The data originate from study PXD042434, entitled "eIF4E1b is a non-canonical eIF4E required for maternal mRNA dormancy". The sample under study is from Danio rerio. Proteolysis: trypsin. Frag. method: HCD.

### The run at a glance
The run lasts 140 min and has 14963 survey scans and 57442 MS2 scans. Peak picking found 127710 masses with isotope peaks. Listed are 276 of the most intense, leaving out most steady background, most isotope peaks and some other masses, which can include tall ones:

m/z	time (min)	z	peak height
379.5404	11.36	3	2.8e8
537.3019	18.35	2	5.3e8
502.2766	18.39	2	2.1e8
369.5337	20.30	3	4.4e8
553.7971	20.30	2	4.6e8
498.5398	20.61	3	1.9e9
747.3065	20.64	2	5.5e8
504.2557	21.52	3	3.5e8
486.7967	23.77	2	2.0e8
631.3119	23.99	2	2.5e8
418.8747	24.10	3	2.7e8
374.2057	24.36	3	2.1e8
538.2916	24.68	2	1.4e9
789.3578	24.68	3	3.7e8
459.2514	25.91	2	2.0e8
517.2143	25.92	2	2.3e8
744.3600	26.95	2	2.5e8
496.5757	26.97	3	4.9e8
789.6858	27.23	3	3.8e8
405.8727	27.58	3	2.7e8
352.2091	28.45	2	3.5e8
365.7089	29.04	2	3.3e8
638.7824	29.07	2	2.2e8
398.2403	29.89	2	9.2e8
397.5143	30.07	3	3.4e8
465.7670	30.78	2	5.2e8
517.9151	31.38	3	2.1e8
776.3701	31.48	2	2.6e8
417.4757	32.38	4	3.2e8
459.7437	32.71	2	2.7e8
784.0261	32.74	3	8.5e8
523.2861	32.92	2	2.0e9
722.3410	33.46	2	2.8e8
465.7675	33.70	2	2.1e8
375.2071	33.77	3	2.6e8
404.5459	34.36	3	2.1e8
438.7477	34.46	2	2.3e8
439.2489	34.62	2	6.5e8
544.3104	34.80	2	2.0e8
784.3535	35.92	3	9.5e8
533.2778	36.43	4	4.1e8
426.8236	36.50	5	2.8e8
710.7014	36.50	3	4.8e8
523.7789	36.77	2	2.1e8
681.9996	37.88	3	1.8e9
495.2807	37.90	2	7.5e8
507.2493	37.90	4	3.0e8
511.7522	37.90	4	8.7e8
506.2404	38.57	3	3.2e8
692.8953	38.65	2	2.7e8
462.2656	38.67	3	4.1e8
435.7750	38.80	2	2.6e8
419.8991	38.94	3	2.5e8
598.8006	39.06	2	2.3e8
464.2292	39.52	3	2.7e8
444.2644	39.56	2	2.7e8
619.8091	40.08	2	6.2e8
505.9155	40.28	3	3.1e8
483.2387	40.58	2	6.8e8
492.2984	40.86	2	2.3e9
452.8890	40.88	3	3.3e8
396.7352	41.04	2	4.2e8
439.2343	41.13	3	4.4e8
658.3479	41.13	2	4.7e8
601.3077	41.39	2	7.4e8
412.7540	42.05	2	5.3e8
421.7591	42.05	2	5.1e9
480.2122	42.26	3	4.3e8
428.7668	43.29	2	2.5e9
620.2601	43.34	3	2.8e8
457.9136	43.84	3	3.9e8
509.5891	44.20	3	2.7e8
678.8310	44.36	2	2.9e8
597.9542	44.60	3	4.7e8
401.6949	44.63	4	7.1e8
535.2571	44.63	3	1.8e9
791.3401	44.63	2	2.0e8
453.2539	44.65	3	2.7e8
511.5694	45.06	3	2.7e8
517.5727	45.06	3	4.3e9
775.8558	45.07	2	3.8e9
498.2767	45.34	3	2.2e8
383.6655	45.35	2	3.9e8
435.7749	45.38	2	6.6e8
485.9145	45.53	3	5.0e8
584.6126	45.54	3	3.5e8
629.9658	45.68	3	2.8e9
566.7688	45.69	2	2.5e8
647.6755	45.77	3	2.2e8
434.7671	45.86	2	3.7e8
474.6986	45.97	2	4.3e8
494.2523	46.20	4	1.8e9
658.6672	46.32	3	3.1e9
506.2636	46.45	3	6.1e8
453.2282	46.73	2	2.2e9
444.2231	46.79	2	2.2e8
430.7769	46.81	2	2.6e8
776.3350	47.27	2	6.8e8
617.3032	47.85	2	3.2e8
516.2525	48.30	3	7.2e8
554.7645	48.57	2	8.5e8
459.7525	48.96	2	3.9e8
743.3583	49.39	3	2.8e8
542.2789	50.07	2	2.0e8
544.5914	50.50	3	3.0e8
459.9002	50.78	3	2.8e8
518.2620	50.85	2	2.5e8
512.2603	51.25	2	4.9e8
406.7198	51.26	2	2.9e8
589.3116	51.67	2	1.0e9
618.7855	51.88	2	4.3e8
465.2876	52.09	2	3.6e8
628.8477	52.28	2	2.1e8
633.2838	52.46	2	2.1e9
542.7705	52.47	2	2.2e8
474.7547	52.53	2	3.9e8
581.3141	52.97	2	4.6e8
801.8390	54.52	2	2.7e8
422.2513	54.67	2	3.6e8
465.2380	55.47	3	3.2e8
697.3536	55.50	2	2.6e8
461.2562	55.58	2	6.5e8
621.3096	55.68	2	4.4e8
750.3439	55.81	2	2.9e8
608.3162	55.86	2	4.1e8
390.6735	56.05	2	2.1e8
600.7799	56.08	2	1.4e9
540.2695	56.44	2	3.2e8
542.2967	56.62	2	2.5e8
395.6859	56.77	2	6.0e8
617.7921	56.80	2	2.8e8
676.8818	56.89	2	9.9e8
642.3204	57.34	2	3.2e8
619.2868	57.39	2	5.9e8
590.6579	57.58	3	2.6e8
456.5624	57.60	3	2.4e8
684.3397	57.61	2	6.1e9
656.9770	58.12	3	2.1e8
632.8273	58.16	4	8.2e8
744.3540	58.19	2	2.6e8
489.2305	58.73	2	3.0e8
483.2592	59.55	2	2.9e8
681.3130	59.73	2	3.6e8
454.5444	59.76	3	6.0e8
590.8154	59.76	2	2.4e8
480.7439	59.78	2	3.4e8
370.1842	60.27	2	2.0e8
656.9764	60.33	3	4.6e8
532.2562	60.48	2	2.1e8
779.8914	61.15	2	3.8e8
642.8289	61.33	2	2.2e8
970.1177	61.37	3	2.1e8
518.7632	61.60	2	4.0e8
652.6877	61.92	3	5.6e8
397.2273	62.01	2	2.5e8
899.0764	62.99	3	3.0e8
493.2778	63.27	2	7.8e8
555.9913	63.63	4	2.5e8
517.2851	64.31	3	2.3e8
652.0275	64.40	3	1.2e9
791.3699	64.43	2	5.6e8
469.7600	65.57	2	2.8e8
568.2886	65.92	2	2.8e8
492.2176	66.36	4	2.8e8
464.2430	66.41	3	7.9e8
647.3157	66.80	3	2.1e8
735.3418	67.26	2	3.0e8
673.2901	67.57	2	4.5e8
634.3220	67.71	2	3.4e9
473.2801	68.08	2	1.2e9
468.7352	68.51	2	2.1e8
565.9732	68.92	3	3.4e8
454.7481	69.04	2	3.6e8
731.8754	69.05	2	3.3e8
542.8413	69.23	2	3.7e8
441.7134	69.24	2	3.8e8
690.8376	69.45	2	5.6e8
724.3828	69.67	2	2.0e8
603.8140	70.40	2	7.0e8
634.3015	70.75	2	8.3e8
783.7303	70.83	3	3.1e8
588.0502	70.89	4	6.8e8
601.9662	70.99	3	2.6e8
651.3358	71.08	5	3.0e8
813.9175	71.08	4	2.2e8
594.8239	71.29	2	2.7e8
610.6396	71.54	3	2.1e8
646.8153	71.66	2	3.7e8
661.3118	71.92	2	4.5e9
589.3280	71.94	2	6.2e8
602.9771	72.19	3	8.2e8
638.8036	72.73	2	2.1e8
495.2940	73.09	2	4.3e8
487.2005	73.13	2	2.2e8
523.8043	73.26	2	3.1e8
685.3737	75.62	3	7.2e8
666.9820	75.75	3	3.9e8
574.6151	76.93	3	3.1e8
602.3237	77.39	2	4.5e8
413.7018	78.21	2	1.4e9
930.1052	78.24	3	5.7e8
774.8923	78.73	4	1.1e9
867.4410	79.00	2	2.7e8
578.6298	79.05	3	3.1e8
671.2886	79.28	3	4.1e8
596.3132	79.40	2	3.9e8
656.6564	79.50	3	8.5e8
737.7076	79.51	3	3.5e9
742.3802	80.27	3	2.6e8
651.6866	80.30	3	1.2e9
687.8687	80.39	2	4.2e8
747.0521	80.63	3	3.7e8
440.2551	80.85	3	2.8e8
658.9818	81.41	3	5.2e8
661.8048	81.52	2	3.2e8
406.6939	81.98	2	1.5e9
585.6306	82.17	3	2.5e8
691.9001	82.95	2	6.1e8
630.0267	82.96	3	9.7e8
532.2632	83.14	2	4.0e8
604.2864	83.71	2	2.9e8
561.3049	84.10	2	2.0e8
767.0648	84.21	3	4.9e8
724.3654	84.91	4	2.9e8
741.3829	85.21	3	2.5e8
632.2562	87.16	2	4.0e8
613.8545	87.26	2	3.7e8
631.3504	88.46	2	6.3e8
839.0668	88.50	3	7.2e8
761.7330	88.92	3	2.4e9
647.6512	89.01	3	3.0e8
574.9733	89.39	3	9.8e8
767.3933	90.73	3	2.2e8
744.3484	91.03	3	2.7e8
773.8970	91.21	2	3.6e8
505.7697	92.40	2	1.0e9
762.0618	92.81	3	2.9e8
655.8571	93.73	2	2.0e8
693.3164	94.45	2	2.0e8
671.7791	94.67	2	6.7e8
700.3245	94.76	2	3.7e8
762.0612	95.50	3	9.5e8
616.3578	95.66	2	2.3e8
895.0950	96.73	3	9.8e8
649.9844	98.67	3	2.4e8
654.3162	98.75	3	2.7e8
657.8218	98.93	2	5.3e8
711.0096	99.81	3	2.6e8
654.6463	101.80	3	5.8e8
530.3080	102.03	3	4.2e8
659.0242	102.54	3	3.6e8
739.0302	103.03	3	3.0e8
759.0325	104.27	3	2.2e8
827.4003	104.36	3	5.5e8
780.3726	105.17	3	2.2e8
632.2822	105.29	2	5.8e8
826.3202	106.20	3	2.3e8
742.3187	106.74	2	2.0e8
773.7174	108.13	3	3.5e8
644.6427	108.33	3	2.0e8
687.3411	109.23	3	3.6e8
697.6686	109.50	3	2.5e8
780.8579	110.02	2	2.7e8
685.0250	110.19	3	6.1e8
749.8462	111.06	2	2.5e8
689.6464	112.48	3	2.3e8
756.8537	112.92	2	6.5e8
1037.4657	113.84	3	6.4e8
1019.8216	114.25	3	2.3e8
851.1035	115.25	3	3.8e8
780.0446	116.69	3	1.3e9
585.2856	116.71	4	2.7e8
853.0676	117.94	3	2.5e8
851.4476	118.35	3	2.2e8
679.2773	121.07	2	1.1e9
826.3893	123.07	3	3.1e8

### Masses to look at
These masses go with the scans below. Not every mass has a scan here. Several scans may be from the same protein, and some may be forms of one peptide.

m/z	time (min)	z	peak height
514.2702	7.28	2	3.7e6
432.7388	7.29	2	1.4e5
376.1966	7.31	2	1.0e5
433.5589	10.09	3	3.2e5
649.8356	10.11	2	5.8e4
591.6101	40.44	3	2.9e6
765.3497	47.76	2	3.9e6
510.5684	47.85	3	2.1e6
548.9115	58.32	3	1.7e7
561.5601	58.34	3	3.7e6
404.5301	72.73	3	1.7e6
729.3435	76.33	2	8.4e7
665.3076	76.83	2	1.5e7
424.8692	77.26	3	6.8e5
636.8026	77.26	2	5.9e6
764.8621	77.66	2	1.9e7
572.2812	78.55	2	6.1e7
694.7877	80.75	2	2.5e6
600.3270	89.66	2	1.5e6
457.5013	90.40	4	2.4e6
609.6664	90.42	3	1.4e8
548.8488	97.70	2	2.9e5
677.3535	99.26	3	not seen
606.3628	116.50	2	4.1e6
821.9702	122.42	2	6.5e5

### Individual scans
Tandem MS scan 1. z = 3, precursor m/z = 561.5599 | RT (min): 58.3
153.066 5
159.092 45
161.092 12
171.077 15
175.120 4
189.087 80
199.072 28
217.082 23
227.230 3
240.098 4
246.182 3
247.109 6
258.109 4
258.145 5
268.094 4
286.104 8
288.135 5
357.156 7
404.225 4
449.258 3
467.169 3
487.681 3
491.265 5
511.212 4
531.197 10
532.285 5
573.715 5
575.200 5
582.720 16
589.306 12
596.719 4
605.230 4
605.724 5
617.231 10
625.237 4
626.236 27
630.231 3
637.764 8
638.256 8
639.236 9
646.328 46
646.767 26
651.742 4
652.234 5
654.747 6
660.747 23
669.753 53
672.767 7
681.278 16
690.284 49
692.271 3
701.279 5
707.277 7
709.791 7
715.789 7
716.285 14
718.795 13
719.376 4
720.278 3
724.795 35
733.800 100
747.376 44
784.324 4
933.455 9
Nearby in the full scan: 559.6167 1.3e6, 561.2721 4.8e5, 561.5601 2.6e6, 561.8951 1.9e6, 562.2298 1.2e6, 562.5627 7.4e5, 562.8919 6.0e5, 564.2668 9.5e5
Matched peaks: no assignments
Best hit: no reliable match

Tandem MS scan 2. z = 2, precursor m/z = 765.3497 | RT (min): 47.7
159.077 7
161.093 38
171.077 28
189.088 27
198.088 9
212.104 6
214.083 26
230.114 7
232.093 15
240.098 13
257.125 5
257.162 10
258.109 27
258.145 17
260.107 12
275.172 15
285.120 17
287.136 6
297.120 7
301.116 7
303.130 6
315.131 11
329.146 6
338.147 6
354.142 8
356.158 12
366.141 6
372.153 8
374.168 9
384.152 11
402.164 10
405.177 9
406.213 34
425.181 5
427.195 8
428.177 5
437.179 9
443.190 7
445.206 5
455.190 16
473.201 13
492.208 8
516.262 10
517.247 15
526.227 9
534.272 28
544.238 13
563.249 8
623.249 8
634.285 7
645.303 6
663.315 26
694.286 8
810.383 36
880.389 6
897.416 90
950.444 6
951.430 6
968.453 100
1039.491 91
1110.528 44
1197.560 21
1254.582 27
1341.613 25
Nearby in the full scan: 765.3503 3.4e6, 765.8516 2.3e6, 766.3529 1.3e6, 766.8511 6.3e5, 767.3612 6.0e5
Matched peaks:
- 275.172: y2 +QK
- 406.213: y3 +M
- 534.272: y4 +Q
- 663.315: y5 +E
- 810.383: y6 +F
- 897.416: y7 +S
- 968.453: y8 +A
- 1039.491: y9 +A
- 1110.528: y10 +A
- 1197.560: y11 +S
- 1254.582: y12 +G
- 1341.613: y13 +S
- 189.088: b2 +TS
- 257.162: y2-H2O
- 258.145: y2-NH3
- 516.262: y4-H2O
- 517.247: y4-NH3
- 645.303: y5-H2O
- 880.389: y7-NH3
- 950.444: y8-H2O
- 951.430: y8-NH3
- 171.077: b2-H2O
- 258.109: b3-H2O
- 315.131: b4-H2O
- 402.164: b5-H2O
- 473.201: b6-H2O
- 544.238: b7-H2O
- 161.093: a2
- 159.077: internal-SA
- 212.104: internal-SAA-H2O
- 214.083: internal-SSG-H2O
- 230.114: internal-SAA
- 232.093: internal-SSG
- 260.107: internal-QM
- 287.136: internal-GSAA
- 303.130: internal-SGSA
- 405.177: internal-FEQ
- 492.208: internal-SFEQ
Best hit: TSSGSAAASFEQMQK [very high]

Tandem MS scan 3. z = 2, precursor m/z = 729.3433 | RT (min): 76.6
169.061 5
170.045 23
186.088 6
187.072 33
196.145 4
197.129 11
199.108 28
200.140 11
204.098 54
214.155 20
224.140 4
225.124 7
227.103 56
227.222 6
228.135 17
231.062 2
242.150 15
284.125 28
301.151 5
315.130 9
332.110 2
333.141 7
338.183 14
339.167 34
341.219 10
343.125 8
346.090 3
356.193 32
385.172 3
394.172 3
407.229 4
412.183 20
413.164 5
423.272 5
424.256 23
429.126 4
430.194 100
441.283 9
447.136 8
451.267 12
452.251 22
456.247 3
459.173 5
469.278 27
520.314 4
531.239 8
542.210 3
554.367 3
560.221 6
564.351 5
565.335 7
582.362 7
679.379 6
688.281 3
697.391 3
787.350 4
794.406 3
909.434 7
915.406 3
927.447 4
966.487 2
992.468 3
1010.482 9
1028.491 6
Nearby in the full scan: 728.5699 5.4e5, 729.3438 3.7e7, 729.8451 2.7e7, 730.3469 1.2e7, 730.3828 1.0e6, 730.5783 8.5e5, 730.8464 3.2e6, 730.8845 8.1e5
Matched peaks:
- 204.098: y2 +GQ
- 333.141: y3 +E
- 430.194: y4 +P
- 531.239: y5 +T
- 242.150: b2 +QI
- 356.193: b3 +N
- 469.278: b4 +I
- 582.362: b5 +I
- 697.391: b6 +D
- 927.447: b8 +DD
- 1028.491: b9 +T
- 186.088: y2-H2O
- 187.072: y2-NH3
- 315.130: y3-H2O
- 412.183: y4-H2O
- 413.164: y4-NH3
- 224.140: b2-H2O
- 225.124: b2-NH3
- 338.183: b3-H2O
- 339.167: b3-NH3
- 451.267: b4-H2O
- 452.251: b4-NH3
- 564.351: b5-H2O
- 565.335: b5-NH3
- 679.379: b6-H2O
- 794.406: b7-H2O
- 909.434: b8-H2O
- 1010.482: b9-H2O
- 214.155: a2
- 441.283: a4
- 554.367: a5
- 199.108: internal-TP
- 200.140: internal-IN-CO
- 227.103: internal-PE
- 228.135: internal-IN
- 231.062: internal-DD
- 284.125: internal-PEG
- 332.110: internal-DDT
- 341.219: internal-INI
- 346.090: internal-DDD
- 385.172: internal-TPEG
- 447.136: internal-DDDT
- 456.247: internal-NIID
- 459.173: internal-IDDD
Best hit: QINIIDDDTPEGQ [very high]

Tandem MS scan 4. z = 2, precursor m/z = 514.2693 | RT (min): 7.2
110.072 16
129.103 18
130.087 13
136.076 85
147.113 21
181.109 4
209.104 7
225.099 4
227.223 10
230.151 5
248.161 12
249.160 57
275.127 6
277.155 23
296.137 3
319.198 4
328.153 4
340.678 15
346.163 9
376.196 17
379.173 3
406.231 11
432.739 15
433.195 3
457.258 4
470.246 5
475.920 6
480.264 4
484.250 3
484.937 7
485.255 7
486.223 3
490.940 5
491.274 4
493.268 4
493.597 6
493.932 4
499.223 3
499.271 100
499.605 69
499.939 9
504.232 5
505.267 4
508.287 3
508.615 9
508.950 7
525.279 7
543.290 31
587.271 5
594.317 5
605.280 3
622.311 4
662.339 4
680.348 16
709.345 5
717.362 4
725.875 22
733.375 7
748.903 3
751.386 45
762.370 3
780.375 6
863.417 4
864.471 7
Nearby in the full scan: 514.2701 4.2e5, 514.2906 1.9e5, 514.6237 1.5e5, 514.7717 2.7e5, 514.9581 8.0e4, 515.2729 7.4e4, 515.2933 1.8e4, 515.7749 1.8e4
Matched peaks:
- 147.113: y1 +K
- 248.161: y2 +T
- 319.198: y3 +A
- 406.231: y4 +S
- 543.290: y5 +H
- 680.348: y6 +H
- 340.678: y6²⁺
- 751.386: y7 +A
- 376.196: y7²⁺
- 864.471: y8 +L
- 432.739: y8²⁺
- 277.155: b2 +YL
- 485.255: b4 +AH
- 622.311: b5 +H
- 709.345: b6 +S
- 780.375: b7 +A
- 129.103: y1-H2O
- 130.087: y1-NH3
- 230.151: y2-H2O
- 525.279: y5-H2O
- 662.339: y6-H2O
- 733.375: y7-H2O
- 762.370: b7-H2O
- 863.417: b8-H2O
- 249.160: a2
- 457.258: a4
- 594.317: a5
- 505.267: parent-H2O²⁺
- 181.109: internal-AH-CO
- 209.104: internal-AH
- 225.099: internal-HS
- 275.127: internal-HH
- 296.137: internal-HSA
- 346.163: internal-AHH
- 433.195: internal-AHHS
- 110.072: immonium H
- 136.076: immonium Y
Best hit: YLAHHSATK [very high]

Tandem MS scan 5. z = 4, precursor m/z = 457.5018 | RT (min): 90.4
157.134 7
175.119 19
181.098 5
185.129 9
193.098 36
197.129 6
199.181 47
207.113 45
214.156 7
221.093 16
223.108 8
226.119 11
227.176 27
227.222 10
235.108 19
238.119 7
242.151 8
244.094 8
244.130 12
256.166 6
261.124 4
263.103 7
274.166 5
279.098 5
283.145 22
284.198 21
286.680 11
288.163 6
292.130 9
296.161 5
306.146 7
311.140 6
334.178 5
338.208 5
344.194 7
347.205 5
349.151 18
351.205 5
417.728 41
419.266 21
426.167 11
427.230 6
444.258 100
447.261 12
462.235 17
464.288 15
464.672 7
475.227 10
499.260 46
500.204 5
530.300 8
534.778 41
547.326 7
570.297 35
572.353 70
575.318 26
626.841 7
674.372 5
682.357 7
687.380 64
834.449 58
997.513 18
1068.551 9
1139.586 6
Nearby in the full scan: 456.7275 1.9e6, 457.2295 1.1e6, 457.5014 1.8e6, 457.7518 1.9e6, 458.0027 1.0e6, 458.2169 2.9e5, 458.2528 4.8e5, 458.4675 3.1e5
Matched peaks:
- 175.119: y1 +R
- 347.205: y3 +TA
- 444.258: y4 +P
- 572.353: y5 +K
- 286.680: y5²⁺
- 687.380: y6 +D
- 344.194: y6²⁺
- 834.449: y7 +F
- 417.728: y7²⁺
- 997.513: y8 +Y
- 499.260: y8²⁺
- 1068.551: y9 +A
- 534.778: y9²⁺
- 1139.586: y10 +A
- 570.297: y10²⁺
- 626.841: y11²⁺ +L
- 227.176: b2 +LL
- 284.198: b3 +G
- 447.261: b4 +Y
- 575.318: b5 +Q
- 427.230: y4-NH3
- 682.357: y12-NH3²⁺
- 199.181: a2
- 419.266: a4
- 547.326: a5
- 157.134: internal-LA-CO
- 185.129: internal-LA
- 193.098: internal-GY-CO
- 207.113: internal-AY-CO
- 214.156: internal-QL-CO
- 221.093: internal-GY
- 235.108: internal-AY
- 242.151: internal-QL
- 244.130: internal-DK
- 256.166: internal-LAA
- 263.103: internal-FD
- 283.145: internal-YF-CO
- 292.130: internal-YQ
- 306.146: internal-AAY
- 311.140: internal-YF
- 334.178: internal-LGY
- 349.151: internal-GYQ
- 426.167: internal-YFD
- 462.235: internal-LGYQ
Best hit: LLGYQLAAYFDKPTAR [very high]

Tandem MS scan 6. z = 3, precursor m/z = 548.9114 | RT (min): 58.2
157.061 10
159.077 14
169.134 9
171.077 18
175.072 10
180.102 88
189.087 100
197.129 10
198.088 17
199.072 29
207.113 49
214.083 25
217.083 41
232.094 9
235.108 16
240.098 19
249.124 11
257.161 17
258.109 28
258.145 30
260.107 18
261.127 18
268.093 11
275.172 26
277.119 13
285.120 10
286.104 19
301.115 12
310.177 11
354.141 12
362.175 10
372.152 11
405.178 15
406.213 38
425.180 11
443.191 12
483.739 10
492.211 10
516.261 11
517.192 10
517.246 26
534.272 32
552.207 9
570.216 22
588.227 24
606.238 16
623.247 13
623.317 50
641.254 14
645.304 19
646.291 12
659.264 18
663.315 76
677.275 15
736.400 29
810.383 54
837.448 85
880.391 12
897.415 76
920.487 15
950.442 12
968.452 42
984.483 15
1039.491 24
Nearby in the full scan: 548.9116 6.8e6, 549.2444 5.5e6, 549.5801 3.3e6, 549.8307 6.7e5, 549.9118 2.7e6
Relative to scan 2, the neutral mass is about 115.03 Da heavier. Shared peaks include that scan's y2, y3, y4, y5, y6, y7, y8 and y9.
Matched peaks:
- 275.172: y2 +QK
- 406.213: y3 +M
- 534.272: y4 +Q
- 663.315: y5 +E
- 810.383: y6 +F
- 897.415: y7 +S
- 968.452: y8 +A
- 1039.491: y9 +A
- 217.083: b2 +DT
- 606.238: b7
- 677.275: b8 +A
- 257.161: y2-H2O
- 258.145: y2-NH3
- 516.261: y4-H2O
- 517.246: y4-NH3
- 645.304: y5-H2O
- 646.291: y5-NH3
- 880.391: y7-NH3
- 950.442: y8-H2O
- 199.072: b2-H2O
- 286.104: b3-H2O
- 517.192: b6-H2O
- 588.227: b7-H2O
- 659.264: b8-H2O
- 189.087: a2
- 157.061: internal-SS-H2O
- 159.077: internal-SA
- 175.072: internal-SS
- 207.113: internal-SF-CO
- 214.083: internal-SSG-H2O
- 232.094: internal-SSG
- 235.108: internal-SF
- 240.098: internal-EQ-H2O
- 249.124: internal-FE-CO
- 258.109: internal-EQ
- 260.107: internal-QM
- 277.119: internal-FE
- 405.178: internal-FEQ
- 492.211: internal-SFEQ
Best hit: DTSSGSAAASFEQMQK [very high]

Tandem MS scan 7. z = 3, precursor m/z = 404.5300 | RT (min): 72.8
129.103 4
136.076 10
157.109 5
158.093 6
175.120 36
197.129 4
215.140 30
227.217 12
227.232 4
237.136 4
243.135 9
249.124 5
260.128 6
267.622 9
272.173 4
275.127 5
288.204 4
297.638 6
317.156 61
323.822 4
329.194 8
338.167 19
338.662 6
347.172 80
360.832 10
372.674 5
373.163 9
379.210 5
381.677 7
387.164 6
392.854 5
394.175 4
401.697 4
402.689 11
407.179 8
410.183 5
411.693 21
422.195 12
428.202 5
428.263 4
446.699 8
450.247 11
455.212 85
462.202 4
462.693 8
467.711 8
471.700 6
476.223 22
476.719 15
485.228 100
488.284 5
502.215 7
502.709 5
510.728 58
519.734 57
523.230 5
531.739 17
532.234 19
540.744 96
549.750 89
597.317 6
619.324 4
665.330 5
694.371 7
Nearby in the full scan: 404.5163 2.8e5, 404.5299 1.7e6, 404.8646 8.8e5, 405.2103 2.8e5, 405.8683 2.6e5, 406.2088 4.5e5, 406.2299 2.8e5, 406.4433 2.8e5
Matched peaks: no assignments
Best hit: unassigned

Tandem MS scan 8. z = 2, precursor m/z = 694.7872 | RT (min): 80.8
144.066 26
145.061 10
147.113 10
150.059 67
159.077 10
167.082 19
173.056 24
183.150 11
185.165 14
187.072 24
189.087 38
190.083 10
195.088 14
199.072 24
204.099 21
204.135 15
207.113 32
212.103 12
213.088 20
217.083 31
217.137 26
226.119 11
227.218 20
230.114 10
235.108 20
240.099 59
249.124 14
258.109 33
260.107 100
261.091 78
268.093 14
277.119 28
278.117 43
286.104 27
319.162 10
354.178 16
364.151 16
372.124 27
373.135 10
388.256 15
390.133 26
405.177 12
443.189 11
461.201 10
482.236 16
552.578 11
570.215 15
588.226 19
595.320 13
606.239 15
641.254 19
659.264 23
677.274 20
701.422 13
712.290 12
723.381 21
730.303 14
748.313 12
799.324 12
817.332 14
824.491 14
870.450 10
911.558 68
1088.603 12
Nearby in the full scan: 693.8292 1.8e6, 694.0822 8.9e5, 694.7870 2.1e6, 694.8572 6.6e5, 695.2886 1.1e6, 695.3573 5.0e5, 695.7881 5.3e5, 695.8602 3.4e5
Against scan 6, the neutral mass is about 256.15 Da lighter. Recurring here: that scan's b2, b7 and b8. Shifted by that mass: scan 6's y3 to 150.059 (y1 here), y4 to 278.117 (y2 here).
Matched peaks:
- 150.059: y1 +M
- 278.117: y2 +Q
- 217.083: b2 +DT
- 606.239: b7
- 677.274: b8 +A
- 748.313: b9 +A
- 260.107: y2-H2O
- 261.091: y2-NH3
- 390.133: y3-NH3
- 199.072: b2-H2O
- 286.104: b3-H2O
- 373.135: b4-H2O
- 588.226: b7-H2O
- 659.264: b8-H2O
- 730.303: b9-H2O
- 817.332: b10-H2O
- 189.087: a2
- 212.103: internal-SAA-H2O
- 230.114: internal-SAA
- 364.151: internal-SFE
- 405.177: internal-FEQ
Best hit: DTSSGSAAASFEQM [high]

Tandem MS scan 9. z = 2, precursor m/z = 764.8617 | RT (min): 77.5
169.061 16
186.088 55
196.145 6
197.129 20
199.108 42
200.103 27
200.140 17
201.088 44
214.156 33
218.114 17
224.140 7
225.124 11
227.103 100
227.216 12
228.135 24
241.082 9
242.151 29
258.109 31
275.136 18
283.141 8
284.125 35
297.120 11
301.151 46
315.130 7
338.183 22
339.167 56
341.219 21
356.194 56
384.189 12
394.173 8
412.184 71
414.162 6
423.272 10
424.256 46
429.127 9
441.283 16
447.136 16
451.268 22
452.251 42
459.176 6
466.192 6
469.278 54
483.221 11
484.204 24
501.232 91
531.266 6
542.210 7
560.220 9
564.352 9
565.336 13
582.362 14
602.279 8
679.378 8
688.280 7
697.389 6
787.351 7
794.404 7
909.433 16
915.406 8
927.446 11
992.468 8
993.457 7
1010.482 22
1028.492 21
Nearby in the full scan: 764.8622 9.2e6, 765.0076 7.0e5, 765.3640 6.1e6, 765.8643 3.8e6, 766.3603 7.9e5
Against scan 3, this peptide measures about 71.04 Da heavier. The peaks in common include that scan's b2, b3, b4, b5, b6, b8 and b9. Moved by the same mass: scan 3's y2 to 275.136 (y3 here), y4 to 501.232 (y5 here), y5 to 602.279 (y6 here).
Matched peaks:
- 218.114: y2 +QA
- 275.136: y3 +G
- 501.232: y5 +PE
- 602.279: y6 +T
- 242.151: b2 +QI
- 356.194: b3 +N
- 469.278: b4 +I
- 582.362: b5 +I
- 697.389: b6 +D
- 927.446: b8 +DD
- 1028.492: b9 +T
- 200.103: y2-H2O
- 201.088: y2-NH3
- 258.109: y3-NH3
- 483.221: y5-H2O
- 484.204: y5-NH3
- 224.140: b2-H2O
- 225.124: b2-NH3
- 338.183: b3-H2O
- 339.167: b3-NH3
- 451.268: b4-H2O
- 452.251: b4-NH3
- 564.352: b5-H2O
- 565.336: b5-NH3
- 679.378: b6-H2O
- 794.404: b7-H2O
- 909.433: b8-H2O
- 1010.482: b9-H2O
- 214.156: a2
- 441.283: a4
- 186.088: internal-GQ
- 199.108: internal-TP
- 200.140: internal-IN-CO
- 227.103: internal-PE
- 228.135: internal-IN
- 284.125: internal-PEG
- 297.120: internal-EGQ-H2O
- 315.130: internal-EGQ
- 341.219: internal-INI
- 412.184: internal-PEGQ
- 447.136: internal-DDDT
- 459.176: internal-IDDD
Best hit: QINIIDDDTPEGQA [very high]

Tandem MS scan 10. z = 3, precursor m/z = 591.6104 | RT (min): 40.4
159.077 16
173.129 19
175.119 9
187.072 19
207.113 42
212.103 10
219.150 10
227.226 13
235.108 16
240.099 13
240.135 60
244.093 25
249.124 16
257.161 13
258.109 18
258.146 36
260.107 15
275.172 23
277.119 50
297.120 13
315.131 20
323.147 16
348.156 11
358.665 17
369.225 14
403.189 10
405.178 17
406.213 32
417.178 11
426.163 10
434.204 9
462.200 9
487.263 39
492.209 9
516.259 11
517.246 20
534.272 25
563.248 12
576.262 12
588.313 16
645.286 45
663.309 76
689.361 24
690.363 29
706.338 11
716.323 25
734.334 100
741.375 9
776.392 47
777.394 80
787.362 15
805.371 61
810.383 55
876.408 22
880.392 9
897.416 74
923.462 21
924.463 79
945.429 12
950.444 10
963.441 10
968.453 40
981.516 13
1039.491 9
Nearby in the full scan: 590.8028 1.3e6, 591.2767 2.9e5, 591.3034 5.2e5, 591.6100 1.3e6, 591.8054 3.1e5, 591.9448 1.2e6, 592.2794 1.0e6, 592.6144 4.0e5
Compared with scan 6, the neutral mass is about 128.10 Da heavier. Recurring here: scan 6's y2, y3, y4, y5, y6, y7, y8 and y9. Shifted by that mass: scan 6's b7 to 734.334 (b8 here), b8 to 805.371 (b9 here).
Matched peaks:
- 275.172: y2 +QK
- 406.213: y3 +M
- 534.272: y4 +Q
- 663.309: y5 +E
- 810.383: y6 +F
- 897.416: y7 +S
- 968.453: y8 +A
- 1039.491: y9 +A
- 576.262: b6
- 734.334: b8 +SA
- 805.371: b9 +A
- 403.189: b9²⁺
- 876.408: b10 +A
- 963.441: b11 +S
- 257.161: y2-H2O
- 258.146: y2-NH3
- 516.259: y4-H2O
- 517.246: y4-NH3
- 880.392: y7-NH3
- 950.444: y8-H2O
- 645.286: b7-H2O
- 323.147: b7-H2O²⁺
- 716.323: b8-H2O
- 358.665: b8-H2O²⁺
- 787.362: b9-H2O
- 945.429: b11-H2O
- 706.338: a8
- 159.077: internal-SA
- 207.113: internal-SF-CO
- 235.108: internal-SF
- 240.099: internal-EQ-H2O
- 249.124: internal-FE-CO
- 258.109: internal-EQ
- 260.107: internal-QM
- 277.119: internal-FE
- 405.178: internal-FEQ
- 492.209: internal-SFEQ
Best hit: KDTSSGSAAASFEQMQK [very high]

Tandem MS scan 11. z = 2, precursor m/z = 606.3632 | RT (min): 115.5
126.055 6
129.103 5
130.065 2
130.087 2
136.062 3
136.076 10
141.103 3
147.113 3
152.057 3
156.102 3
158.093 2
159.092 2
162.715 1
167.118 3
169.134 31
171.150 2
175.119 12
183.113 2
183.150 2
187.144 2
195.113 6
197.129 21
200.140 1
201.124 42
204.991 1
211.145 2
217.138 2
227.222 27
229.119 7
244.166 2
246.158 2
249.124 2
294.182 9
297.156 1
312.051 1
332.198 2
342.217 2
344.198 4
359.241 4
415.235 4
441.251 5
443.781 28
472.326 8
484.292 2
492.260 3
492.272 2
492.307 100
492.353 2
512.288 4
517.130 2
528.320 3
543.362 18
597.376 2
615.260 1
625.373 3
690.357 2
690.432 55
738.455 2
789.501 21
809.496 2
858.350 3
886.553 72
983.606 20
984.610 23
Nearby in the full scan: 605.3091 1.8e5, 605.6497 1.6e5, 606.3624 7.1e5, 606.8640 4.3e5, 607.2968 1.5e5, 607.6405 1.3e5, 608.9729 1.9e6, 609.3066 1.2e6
Matched peaks:
- 175.119: y1 +R
- 246.158: y2 +A
- 359.241: y3 +I
- 472.326: y4 +I
- 543.362: y5 +A
- 690.432: y6 +F
- 789.501: y7 +V
- 886.553: y8 +P
- 443.781: y8²⁺
- 983.606: y9 +P
- 492.307: y9²⁺
- 229.119: b2 +DI
- 158.093: y1-NH3
- 342.217: y3-NH3
- 201.124: a2
- 167.118: internal-PP-CO
- 169.134: internal-PV-CO
- 183.150: internal-IP-CO
- 195.113: internal-PP
- 197.129: internal-PV
- 211.145: internal-IP
- 294.182: internal-PPV
- 332.198: internal-FAI
- 344.198: internal-PVF
- 415.235: internal-PVFA
- 441.251: internal-PPVF
- 512.288: internal-PPVFA
- 528.320: internal-PVFAI
- 625.373: internal-PPVFAI
- 984.610: y9 M+1
Best hit: DIPPVFAIIAR [low]; alternatively DLPPVFAIIAR [low]
I/L variants: identical fragment masses.

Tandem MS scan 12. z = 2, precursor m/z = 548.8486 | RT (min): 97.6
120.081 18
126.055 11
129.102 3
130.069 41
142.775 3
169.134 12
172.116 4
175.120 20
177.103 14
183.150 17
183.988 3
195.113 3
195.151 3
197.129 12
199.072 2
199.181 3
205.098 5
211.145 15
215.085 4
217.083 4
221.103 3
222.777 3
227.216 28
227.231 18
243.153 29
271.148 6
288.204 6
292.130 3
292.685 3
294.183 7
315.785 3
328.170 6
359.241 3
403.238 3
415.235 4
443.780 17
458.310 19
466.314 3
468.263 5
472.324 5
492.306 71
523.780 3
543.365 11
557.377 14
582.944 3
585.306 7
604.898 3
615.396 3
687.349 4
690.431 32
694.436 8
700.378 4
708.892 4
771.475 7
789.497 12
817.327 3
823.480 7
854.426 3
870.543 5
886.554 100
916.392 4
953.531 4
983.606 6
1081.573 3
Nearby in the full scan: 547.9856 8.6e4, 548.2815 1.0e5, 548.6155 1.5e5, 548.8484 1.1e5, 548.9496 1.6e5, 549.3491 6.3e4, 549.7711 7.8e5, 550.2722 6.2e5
Matched peaks:
- 175.120: y1 +R
- 359.241: y3 +IA
- 472.324: y4 +I
- 543.365: y5 +A
- 690.431: y6 +F
- 789.497: y7 +V
- 886.554: y8 +P
- 443.780: y8²⁺
- 983.606: y9 +P
- 492.306: y9²⁺
- 211.145: b2 +IP
- 183.150: a2
- 169.134: internal-PV-CO
- 195.113: internal-PP
- 197.129: internal-PV
- 294.183: internal-PPV
- 415.235: internal-PVFA
- 120.081: immonium F
Best hit: IPPVFAIIAR [low]; alternatively LPPVFAIIAR [low]
I/L variants: identical fragment masses.

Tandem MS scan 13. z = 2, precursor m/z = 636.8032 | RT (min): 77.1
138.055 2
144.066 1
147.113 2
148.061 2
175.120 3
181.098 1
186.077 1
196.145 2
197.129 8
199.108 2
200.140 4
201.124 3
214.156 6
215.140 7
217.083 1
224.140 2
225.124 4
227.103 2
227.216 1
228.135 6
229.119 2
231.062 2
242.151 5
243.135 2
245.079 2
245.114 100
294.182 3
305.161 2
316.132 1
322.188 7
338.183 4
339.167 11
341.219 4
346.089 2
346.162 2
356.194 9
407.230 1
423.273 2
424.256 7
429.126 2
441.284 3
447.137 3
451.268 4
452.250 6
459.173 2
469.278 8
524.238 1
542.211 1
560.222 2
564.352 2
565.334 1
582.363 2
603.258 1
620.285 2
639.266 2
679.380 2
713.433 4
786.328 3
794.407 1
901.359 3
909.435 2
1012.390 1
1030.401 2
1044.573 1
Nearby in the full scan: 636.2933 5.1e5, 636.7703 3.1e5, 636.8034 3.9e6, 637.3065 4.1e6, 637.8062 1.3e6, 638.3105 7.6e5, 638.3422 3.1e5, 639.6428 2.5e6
Relative to scan 3, the neutral mass is about 185.08 Da lighter. Shared peaks include that scan's b2, b3, b4 and b5. Shifted by that mass: scan 3's y3 to 148.061 (y1 here), y4 to 245.114 (y2 here), y5 to 346.162 (y3 here).
Matched peaks:
- 148.061: y1 +E
- 245.114: y2 +P
- 346.162: y3 +T
- 242.151: b2 +QI
- 356.194: b3 +N
- 469.278: b4 +I
- 582.363: b5 +I
- 227.103: y2-H2O
- 224.140: b2-H2O
- 225.124: b2-NH3
- 338.183: b3-H2O
- 339.167: b3-NH3
- 451.268: b4-H2O
- 452.250: b4-NH3
- 564.352: b5-H2O
- 565.334: b5-NH3
- 679.380: b6-H2O
- 794.407: b7-H2O
- 909.435: b8-H2O
- 214.156: a2
- 441.284: a4
- 181.098: internal-TP-H2O
- 199.108: internal-TP
- 200.140: internal-IN-CO
- 201.124: internal-ID-CO
- 217.083: internal-DT
- 228.135: internal-IN
- 229.119: internal-ID
- 231.062: internal-DD
- 341.219: internal-INI
- 346.089: internal-DDD
- 447.137: internal-DDDT
- 459.173: internal-IDDD
Best hit: QINIIDDDTPE [very high]

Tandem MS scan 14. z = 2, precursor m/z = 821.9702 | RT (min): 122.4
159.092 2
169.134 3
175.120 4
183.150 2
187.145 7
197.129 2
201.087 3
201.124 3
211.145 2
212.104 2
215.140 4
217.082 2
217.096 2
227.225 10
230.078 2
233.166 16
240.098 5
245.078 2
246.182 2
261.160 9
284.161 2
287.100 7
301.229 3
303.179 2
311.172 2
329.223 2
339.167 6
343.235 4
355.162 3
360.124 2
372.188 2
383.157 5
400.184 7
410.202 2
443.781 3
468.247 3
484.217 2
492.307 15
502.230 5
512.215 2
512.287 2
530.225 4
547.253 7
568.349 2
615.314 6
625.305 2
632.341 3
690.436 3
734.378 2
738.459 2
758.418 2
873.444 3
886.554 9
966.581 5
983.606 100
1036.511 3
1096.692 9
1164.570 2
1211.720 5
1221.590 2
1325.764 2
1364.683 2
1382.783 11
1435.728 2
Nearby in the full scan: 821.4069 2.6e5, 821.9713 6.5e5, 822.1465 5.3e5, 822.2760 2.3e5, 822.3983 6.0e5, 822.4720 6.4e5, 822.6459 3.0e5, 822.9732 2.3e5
Matched peaks:
- 175.120: y1 +R
- 690.436: y6
- 886.554: y8 +PV
- 443.781: y8²⁺
- 983.606: y9 +P
- 492.307: y9²⁺
- 1096.692: y10 +I
- 1211.720: y11 +D
- 1325.764: y12 +N
- 1382.783: y13 +G
- 261.160: b2 +FL
- 547.253: b5 +GND
- 966.581: y9-NH3
- 530.225: b5-NH3
- 233.166: a2
- 169.134: internal-PV-CO
- 183.150: internal-IP-CO
- 197.129: internal-PV
- 211.145: internal-IP
- 230.078: internal-ND
- 287.100: internal-GND
- 400.184: internal-LGND
- 512.287: internal-PPVFA
Best hit: FLGNDIPPVFAIIAR [low]; alternatively FLGNDLPPVFAIIAR [low]
I/L variants: identical fragment masses.

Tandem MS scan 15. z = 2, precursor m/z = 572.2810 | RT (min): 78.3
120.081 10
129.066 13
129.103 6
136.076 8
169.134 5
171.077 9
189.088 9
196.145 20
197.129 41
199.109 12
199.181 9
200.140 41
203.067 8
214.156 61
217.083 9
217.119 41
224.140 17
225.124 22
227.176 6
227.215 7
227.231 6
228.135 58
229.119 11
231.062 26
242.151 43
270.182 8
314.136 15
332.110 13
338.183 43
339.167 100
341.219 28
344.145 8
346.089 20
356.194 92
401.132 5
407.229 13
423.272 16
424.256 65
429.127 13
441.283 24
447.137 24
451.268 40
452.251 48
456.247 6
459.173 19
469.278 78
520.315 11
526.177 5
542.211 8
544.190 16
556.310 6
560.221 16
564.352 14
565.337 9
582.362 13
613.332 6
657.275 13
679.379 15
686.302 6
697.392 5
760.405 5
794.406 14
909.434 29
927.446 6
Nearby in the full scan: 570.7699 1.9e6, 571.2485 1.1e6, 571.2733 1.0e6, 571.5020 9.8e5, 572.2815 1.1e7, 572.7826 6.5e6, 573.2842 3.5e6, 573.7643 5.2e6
Relative to scan 13, the neutral mass is about 129.04 Da lighter. The peaks in common include that scan's b2, b3, b4 and b5. Shifted by that mass: that scan's y3 to 217.119 (y2 here).
Matched peaks:
- 217.119: y2 +TP
- 242.151: b2 +QI
- 356.194: b3 +N
- 469.278: b4 +I
- 582.362: b5 +I
- 697.392: b6 +D
- 927.446: b8 +DD
- 199.109: y2-H2O
- 314.136: y3-H2O
- 544.190: y5-H2O
- 657.275: y6-H2O
- 224.140: b2-H2O
- 225.124: b2-NH3
- 338.183: b3-H2O
- 339.167: b3-NH3
- 451.268: b4-H2O
- 452.251: b4-NH3
- 564.352: b5-H2O
- 565.337: b5-NH3
- 679.379: b6-H2O
- 794.406: b7-H2O
- 909.434: b8-H2O
- 214.156: a2
- 441.283: a4
- 189.088: internal-DT-CO
- 199.181: internal-II-CO
- 200.140: internal-IN-CO
- 203.067: internal-DD-CO
- 217.083: internal-DT
- 227.176: internal-II
- 228.135: internal-IN
- 229.119: internal-ID
- 231.062: internal-DD
- 332.110: internal-DDT
- 341.219: internal-INI
- 344.145: internal-IDD
- 346.089: internal-DDD
- 447.137: internal-DDDT
- 456.247: internal-NIID
- 459.173: internal-IDDD
Best hit: QINIIDDDTP [very high]

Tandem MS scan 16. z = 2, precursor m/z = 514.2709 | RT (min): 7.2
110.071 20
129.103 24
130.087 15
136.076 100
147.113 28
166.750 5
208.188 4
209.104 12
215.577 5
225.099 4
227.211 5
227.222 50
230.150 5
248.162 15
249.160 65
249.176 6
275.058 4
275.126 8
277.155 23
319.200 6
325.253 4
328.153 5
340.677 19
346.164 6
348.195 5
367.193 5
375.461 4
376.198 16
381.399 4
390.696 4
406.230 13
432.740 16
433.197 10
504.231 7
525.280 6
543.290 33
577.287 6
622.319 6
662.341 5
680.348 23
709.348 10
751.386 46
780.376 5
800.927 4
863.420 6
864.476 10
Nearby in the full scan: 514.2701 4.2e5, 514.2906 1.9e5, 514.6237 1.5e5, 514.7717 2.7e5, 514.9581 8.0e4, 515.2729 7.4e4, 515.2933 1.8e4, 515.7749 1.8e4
The same precursor as scan 4 and at about the same time. The peaks in common include scan 4's y4, y5, y6, y6²⁺, y7, y7²⁺, y8 and y8²⁺.
Matched peaks:
- 147.113: y1 +K
- 248.162: y2 +T
- 319.200: y3 +A
- 406.230: y4 +S
- 543.290: y5 +H
- 680.348: y6 +H
- 340.677: y6²⁺
- 751.386: y7 +A
- 376.198: y7²⁺
- 864.476: y8 +L
- 432.740: y8²⁺
- 277.155: b2 +YL
- 348.195: b3 +A
- 622.319: b5 +HH
- 709.348: b6 +S
- 780.376: b7 +A
- 390.696: b7²⁺
- 129.103: y1-H2O
- 130.087: y1-NH3
- 230.150: y2-H2O
- 525.280: y5-H2O
- 662.341: y6-H2O
- 367.193: y7-H2O²⁺
- 346.164: b6-H2O²⁺
- 863.420: b8-H2O
- 249.160: a2
- 209.104: internal-AH
- 225.099: internal-HS
- 275.126: internal-HH
- 433.197: internal-AHHS
- 110.071: immonium H
- 136.076: immonium Y
Best hit: YLAHHSATK [very high]

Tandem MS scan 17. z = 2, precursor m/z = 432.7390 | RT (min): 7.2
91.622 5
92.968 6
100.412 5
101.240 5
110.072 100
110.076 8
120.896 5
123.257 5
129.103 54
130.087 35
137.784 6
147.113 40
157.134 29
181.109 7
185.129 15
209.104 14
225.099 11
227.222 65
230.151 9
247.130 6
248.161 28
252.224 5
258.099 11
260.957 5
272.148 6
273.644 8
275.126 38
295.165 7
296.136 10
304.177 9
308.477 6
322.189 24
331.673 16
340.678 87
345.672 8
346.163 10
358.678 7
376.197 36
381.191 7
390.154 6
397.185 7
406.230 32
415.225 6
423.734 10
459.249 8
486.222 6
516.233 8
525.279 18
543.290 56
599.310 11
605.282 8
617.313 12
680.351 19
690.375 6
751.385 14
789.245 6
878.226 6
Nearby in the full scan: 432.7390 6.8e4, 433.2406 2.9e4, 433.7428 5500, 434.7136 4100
Against scan 4, the neutral mass is about 163.06 Da lighter. The two peak together, so the shorter may have broken off the longer in the ion source. Recurring here: scan 4's y1, y2, y4, y5, y6, y6²⁺, y7 and y7²⁺. Shifted by that mass: scan 4's b4 to 322.189 (b3 here), b5 to 459.249 (b4 here), b7 to 617.313 (b6 here).
Matched peaks:
- 147.113: y1 +K
- 248.161: y2 +T
- 406.230: y4 +SA
- 543.290: y5 +H
- 272.148: y5²⁺
- 680.351: y6 +H
- 340.678: y6²⁺
- 751.385: y7 +A
- 376.197: y7²⁺
- 185.129: b2 +LA
- 322.189: b3 +H
- 459.249: b4 +H
- 273.644: b5²⁺ +S
- 617.313: b6 +A
- 129.103: y1-H2O
- 130.087: y1-NH3
- 230.151: y2-H2O
- 525.279: y5-H2O
- 331.673: y6-H2O²⁺
- 304.177: b3-H2O
- 599.310: b6-H2O
- 157.134: a2
- 423.734: parent-H2O²⁺
- 181.109: internal-AH-CO
- 209.104: internal-AH
- 225.099: internal-HS
- 247.130: internal-HH-CO
- 275.126: internal-HH
- 296.136: internal-HSA
- 346.163: internal-AHH
- 397.185: internal-HSAT
- 110.072: immonium H
Best hit: LAHHSATK [very high]

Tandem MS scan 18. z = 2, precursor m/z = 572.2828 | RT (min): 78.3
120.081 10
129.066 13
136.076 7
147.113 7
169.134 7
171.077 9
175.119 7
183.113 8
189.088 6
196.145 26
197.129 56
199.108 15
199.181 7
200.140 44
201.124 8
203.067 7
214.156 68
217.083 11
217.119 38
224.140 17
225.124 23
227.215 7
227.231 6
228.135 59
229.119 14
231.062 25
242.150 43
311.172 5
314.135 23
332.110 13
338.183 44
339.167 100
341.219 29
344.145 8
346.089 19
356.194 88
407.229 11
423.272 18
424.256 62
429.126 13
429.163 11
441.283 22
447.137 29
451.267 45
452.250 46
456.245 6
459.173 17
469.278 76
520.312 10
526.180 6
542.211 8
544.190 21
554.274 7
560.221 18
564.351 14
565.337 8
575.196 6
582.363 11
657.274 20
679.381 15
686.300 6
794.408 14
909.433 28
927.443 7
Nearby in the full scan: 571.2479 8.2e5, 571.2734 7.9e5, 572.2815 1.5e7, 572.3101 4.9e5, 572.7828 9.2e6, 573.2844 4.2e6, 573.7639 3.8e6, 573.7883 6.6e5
Same precursor as scan 15 and at about the same time. Shared peaks include scan 15's b2, b3, b4, b5, b8 and y2.
Matched peaks:
- 217.119: y2 +TP
- 242.150: b2 +QI
- 356.194: b3 +N
- 469.278: b4 +I
- 582.363: b5 +I
- 927.443: b8 +DDD
- 199.108: y2-H2O
- 314.135: y3-H2O
- 429.163: y4-H2O
- 544.190: y5-H2O
- 657.274: y6-H2O
- 224.140: b2-H2O
- 225.124: b2-NH3
- 338.183: b3-H2O
- 339.167: b3-NH3
- 451.267: b4-H2O
- 452.250: b4-NH3
- 564.351: b5-H2O
- 565.337: b5-NH3
- 679.381: b6-H2O
- 794.408: b7-H2O
- 909.433: b8-H2O
- 214.156: a2
- 441.283: a4
- 189.088: internal-DT-CO
- 200.140: internal-IN-CO
- 201.124: internal-ID-CO
- 203.067: internal-DD-CO
- 217.083: internal-DT
- 228.135: internal-IN
- 229.119: internal-ID
- 231.062: internal-DD
- 332.110: internal-DDT
- 341.219: internal-INI
- 344.145: internal-IDD
- 346.089: internal-DDD
- 447.137: internal-DDDT
- 456.245: internal-NIID
- 459.173: internal-IDDD
Best hit: QINIIDDDTP [very high]

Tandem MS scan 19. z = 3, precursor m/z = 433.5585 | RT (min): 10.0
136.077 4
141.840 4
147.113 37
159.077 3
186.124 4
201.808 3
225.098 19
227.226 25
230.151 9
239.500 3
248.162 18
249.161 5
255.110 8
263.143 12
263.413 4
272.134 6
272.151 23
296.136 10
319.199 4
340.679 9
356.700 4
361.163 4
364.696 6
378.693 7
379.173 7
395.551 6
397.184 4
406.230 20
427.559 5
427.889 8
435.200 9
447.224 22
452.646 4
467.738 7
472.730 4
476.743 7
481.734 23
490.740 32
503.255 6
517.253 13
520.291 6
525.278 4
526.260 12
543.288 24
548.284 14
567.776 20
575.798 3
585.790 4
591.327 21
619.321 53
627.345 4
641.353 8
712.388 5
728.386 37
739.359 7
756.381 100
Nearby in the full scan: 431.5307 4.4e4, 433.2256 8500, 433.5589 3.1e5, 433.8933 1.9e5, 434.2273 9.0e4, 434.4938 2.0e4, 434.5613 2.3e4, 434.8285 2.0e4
Compared with scan 16, the neutral mass is about 271.13 Da heavier. Shared peaks include scan 16's y1, y2, y3, y4, y5 and y6²⁺. Moved by the same mass, divided by the ion's charge: that scan's b2 to 548.284 (b4 here), b3 to 619.321 (b5 here), b7²⁺ to 526.260 (b9²⁺ here).
Matched peaks:
- 147.113: y1 +K
- 248.162: y2 +T
- 319.199: y3 +A
- 406.230: y4 +S
- 543.288: y5 +H
- 272.151: y5²⁺
- 340.679: y6²⁺ +H
- 272.134: b2 +DR
- 435.200: b3 +Y
- 548.284: b4 +L
- 619.321: b5 +A
- 756.381: b6 +H
- 378.693: b6²⁺
- 447.224: b7²⁺ +H
- 490.740: b8²⁺ +S
- 526.260: b9²⁺ +A
- 230.151: y2-H2O
- 525.278: y5-H2O
- 263.143: y5-H2O²⁺
- 255.110: b2-NH3
- 739.359: b6-NH3
- 481.734: b8-H2O²⁺
- 517.253: b9-H2O²⁺
- 567.776: b10-H2O²⁺
- 520.291: a4
- 591.327: a5
- 728.386: a6
- 427.559: parent-H2O³⁺
- 159.077: internal-SA
- 225.098: internal-HS
- 296.136: internal-HSA
- 397.184: internal-HSAT
- 136.077: immonium Y
- 427.889: parent-H2O³⁺ M+1
Best hit: DRYLAHHSATK [very high]

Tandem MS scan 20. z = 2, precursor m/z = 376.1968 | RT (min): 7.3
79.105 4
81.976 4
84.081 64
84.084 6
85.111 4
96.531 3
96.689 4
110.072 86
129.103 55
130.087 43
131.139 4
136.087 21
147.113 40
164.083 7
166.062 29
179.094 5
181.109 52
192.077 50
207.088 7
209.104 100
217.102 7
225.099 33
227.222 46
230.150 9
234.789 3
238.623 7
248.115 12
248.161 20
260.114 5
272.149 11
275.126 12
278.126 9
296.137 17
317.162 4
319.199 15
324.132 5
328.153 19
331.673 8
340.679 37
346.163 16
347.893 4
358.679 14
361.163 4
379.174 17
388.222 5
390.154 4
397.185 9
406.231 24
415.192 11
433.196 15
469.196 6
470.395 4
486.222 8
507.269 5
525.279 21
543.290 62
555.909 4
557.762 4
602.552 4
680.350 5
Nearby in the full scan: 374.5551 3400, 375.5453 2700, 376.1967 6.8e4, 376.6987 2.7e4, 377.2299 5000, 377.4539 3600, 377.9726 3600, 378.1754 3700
Against scan 17, the neutral mass is about 113.08 Da lighter. The two peak together, so the shorter may have broken off the longer in the ion source. The peaks in common include scan 17's y1, y2, y4, y5, y5²⁺, y6 and y6²⁺. Shifted by that mass, divided by the ion's charge: that scan's b3 to 209.104 (b2 here), b4 to 346.163 (b3 here), b5²⁺ to 217.102 (b4²⁺ here).
Matched peaks:
- 147.113: y1 +K
- 248.161: y2 +T
- 319.199: y3 +A
- 406.231: y4 +S
- 543.290: y5 +H
- 272.149: y5²⁺
- 680.350: y6 +H
- 340.679: y6²⁺
- 209.104: b2 +AH
- 346.163: b3 +H
- 433.196: b4 +S
- 217.102: b4²⁺
- 129.103: y1-H2O
- 130.087: y1-NH3
- 230.150: y2-H2O
- 388.222: y4-H2O
- 525.279: y5-H2O
- 331.673: y6-H2O²⁺
- 328.153: b3-H2O
- 486.222: b5-H2O
- 181.109: a2
- 207.088: internal-HS-H2O
- 225.099: internal-HS
- 275.126: internal-HH
- 278.126: internal-HSA-H2O
- 296.137: internal-HSA
- 397.185: internal-HSAT
- 84.081: immonium K-NH3
- 110.072: immonium H
Best hit: AHHSATK [very high]

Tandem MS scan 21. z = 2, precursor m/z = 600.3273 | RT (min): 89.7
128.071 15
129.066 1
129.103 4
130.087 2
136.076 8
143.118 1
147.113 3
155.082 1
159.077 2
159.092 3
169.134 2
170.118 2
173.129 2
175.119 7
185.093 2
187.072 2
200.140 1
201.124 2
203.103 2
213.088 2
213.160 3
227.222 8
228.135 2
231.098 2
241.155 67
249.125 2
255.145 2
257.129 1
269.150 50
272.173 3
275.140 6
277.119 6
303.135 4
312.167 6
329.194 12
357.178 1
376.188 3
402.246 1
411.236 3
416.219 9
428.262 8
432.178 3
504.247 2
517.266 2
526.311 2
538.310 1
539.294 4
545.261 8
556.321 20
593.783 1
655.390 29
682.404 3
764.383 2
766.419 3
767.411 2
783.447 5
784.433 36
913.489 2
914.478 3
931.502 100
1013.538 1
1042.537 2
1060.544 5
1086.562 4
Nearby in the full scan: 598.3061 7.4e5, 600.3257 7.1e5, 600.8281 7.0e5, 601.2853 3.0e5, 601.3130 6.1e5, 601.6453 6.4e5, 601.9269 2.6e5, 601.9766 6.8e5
Matched peaks:
- 175.119: y1 +R
- 272.173: y2 +P
- 329.194: y3 +G
- 428.262: y4 +V
- 556.321: y5 +Q
- 655.390: y6 +V
- 784.433: y7 +E
- 931.502: y8 +F
- 1060.544: y9 +E
- 269.150: b2 +(+26)-LE
- 416.219: b3 +F
- 545.261: b4 +E
- 255.145: y2-NH3
- 312.167: y3-NH3
- 411.236: y4-NH3
- 539.294: y5-NH3
- 766.419: y7-H2O
- 767.411: y7-NH3
- 913.489: y8-H2O
- 914.478: y8-NH3
- 1042.537: y9-H2O
- 241.155: a2
- 517.266: a4
- 155.082: internal-GP
- 200.140: internal-VQ-CO
- 228.135: internal-VQ
- 249.125: internal-EF-CO
- 277.119: internal-EF
- 357.178: internal-EVQ
- 376.188: internal-FEV
- 504.247: internal-FEVQ
Best hit: (+26)-LEFEVQVGPR [high]

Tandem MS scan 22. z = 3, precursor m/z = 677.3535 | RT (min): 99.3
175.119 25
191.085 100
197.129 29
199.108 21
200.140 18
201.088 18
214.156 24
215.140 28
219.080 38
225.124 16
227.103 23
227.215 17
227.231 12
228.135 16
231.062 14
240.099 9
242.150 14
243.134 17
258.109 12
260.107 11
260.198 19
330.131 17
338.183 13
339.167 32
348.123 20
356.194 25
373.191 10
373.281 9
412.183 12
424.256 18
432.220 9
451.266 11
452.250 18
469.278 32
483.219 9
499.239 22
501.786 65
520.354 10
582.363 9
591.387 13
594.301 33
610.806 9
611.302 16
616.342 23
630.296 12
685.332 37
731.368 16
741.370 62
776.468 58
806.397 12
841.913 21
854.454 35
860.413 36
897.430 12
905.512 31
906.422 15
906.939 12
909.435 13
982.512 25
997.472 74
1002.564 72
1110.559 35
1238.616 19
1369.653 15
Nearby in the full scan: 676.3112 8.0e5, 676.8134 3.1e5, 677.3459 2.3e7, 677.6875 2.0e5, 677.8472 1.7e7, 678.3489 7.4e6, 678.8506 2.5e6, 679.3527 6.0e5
Compared with scan 9, this peptide measures about 501.33 Da heavier. Recurring here: that scan's b2, b3, b4 and b5. Shifted by that mass: scan 9's y3 to 776.468 (y7 here), y5 to 1002.564 (y9 here).
Matched peaks:
- 260.198: y2 +LK
- 373.281: y3 +L
- 520.354: y4 +F
- 591.387: y5 +A
- 776.468: y7 +GQ
- 905.512: y8 +E
- 1002.564: y9 +P
- 501.786: y9²⁺
- 242.150: b2 +QI
- 356.194: b3 +N
- 469.278: b4 +I
- 582.363: b5 +I
- 225.124: b2-NH3
- 338.183: b3-H2O
- 339.167: b3-NH3
- 451.266: b4-H2O
- 452.250: b4-NH3
- 909.435: b8-H2O
- 214.156: a2
- 412.183: internal-PEGQ
- 483.219: internal-PEGQA
Best hit: QINIIDDDTPEGQAFLLK [very high]
Likely interfering peptide: ELEQLFSQFGR, charge 2, m/z 677.34; its peaks: y1 175.119, b2 243.134, y5 594.301, y6 741.370, y7 854.454, y8 982.512

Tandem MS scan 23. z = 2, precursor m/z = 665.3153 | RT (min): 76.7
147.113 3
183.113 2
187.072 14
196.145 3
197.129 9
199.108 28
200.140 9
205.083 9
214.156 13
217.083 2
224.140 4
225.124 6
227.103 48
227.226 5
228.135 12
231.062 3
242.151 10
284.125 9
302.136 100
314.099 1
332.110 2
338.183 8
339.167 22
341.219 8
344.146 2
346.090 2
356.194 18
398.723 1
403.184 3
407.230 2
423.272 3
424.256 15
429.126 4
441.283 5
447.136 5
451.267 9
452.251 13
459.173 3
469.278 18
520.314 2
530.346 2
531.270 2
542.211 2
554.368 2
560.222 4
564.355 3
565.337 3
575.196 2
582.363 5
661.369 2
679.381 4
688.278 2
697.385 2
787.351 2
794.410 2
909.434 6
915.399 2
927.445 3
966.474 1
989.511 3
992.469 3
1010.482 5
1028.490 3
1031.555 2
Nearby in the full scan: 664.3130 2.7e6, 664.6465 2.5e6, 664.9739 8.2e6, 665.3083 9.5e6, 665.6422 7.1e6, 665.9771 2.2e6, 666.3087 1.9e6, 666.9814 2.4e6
Relative to scan 13, the neutral mass is about 57.02 Da heavier. Shared peaks include scan 13's b2, b3, b4 and b5. Moved by the same mass: that scan's y1 to 205.083 (y2 here), y2 to 302.136 (y3 here), y3 to 403.184 (y4 here).
Matched peaks:
- 205.083: y2 +EG
- 302.136: y3 +P
- 403.184: y4 +T
- 242.151: b2 +QI
- 356.194: b3 +N
- 469.278: b4 +I
- 582.363: b5 +I
- 697.385: b6 +D
- 927.445: b8 +DD
- 1028.490: b9 +T
- 187.072: y2-H2O
- 284.125: y3-H2O
- 224.140: b2-H2O
- 225.124: b2-NH3
- 338.183: b3-H2O
- 339.167: b3-NH3
- 451.267: b4-H2O
- 452.251: b4-NH3
- 564.355: b5-H2O
- 565.337: b5-NH3
- 679.381: b6-H2O
- 794.410: b7-H2O
- 909.434: b8-H2O
- 1010.482: b9-H2O
- 214.156: a2
- 441.283: a4
- 554.368: a5
- 199.108: internal-TP
- 200.140: internal-IN-CO
- 217.083: internal-DT
- 227.103: internal-PE
- 228.135: internal-IN
- 231.062: internal-DD
- 314.099: internal-DDT-H2O
- 332.110: internal-DDT
- 341.219: internal-INI
- 344.146: internal-IDD
- 346.090: internal-DDD
- 447.136: internal-DDDT
- 459.173: internal-IDDD
Best hit: QINIIDDDTPEG [very high]

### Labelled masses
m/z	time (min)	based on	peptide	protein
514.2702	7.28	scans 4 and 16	YLAHHSATK	vtg1
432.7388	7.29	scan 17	LAHHSATK	vtg1
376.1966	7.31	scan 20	AHHSATK	vtg1
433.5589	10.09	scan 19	DRYLAHHSATK	vtg1
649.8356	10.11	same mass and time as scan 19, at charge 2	DRYLAHHSATK	vtg1
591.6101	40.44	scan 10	KDTSSGSAAASFEQMQK	vtg1
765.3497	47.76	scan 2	TSSGSAAASFEQMQK	vtg1
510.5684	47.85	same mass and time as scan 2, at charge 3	TSSGSAAASFEQMQK	vtg1
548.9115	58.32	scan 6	DTSSGSAAASFEQMQK	vtg1
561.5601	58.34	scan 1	no label	-
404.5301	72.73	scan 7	no label	-
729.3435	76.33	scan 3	QINIIDDDTPEGQ	vtg1
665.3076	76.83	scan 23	QINIIDDDTPEG	vtg1
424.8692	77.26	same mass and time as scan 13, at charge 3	QINIIDDDTPE	vtg1
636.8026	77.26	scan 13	QINIIDDDTPE	vtg1
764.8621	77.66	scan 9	QINIIDDDTPEGQA	vtg1
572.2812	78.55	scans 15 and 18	QINIIDDDTP	vtg1
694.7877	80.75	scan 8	DTSSGSAAASFEQM	vtg1
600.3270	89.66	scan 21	(+26)-LEFEVQVGPR	vtg1
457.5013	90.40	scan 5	LLGYQLAAYFDKPTAR	vtg1
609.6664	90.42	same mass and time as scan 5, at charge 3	LLGYQLAAYFDKPTAR	vtg1
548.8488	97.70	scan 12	IPPVFAIIAR (I or L uncertain)	vtg1
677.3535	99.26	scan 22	QINIIDDDTPEGQAFLLK	vtg1
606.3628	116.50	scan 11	DIPPVFAIIAR (I or L uncertain)	vtg1
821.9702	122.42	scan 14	FLGNDIPPVFAIIAR (I or L uncertain)	vtg1

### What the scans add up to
- Scans 2, 3, 4, 5, 6, 8, 9, 10, 11, 12, 13, 14, 15, 16, 17, 18, 19, 20, 21, 22 and 23: 19 peptides of Vitellogenin 1 (vtg1, Q1LWN2). These scans cover residues 1022-1031, 1039-1056, 1131-1157, 1161-1175 and 1183-1198 of its 1362 residues.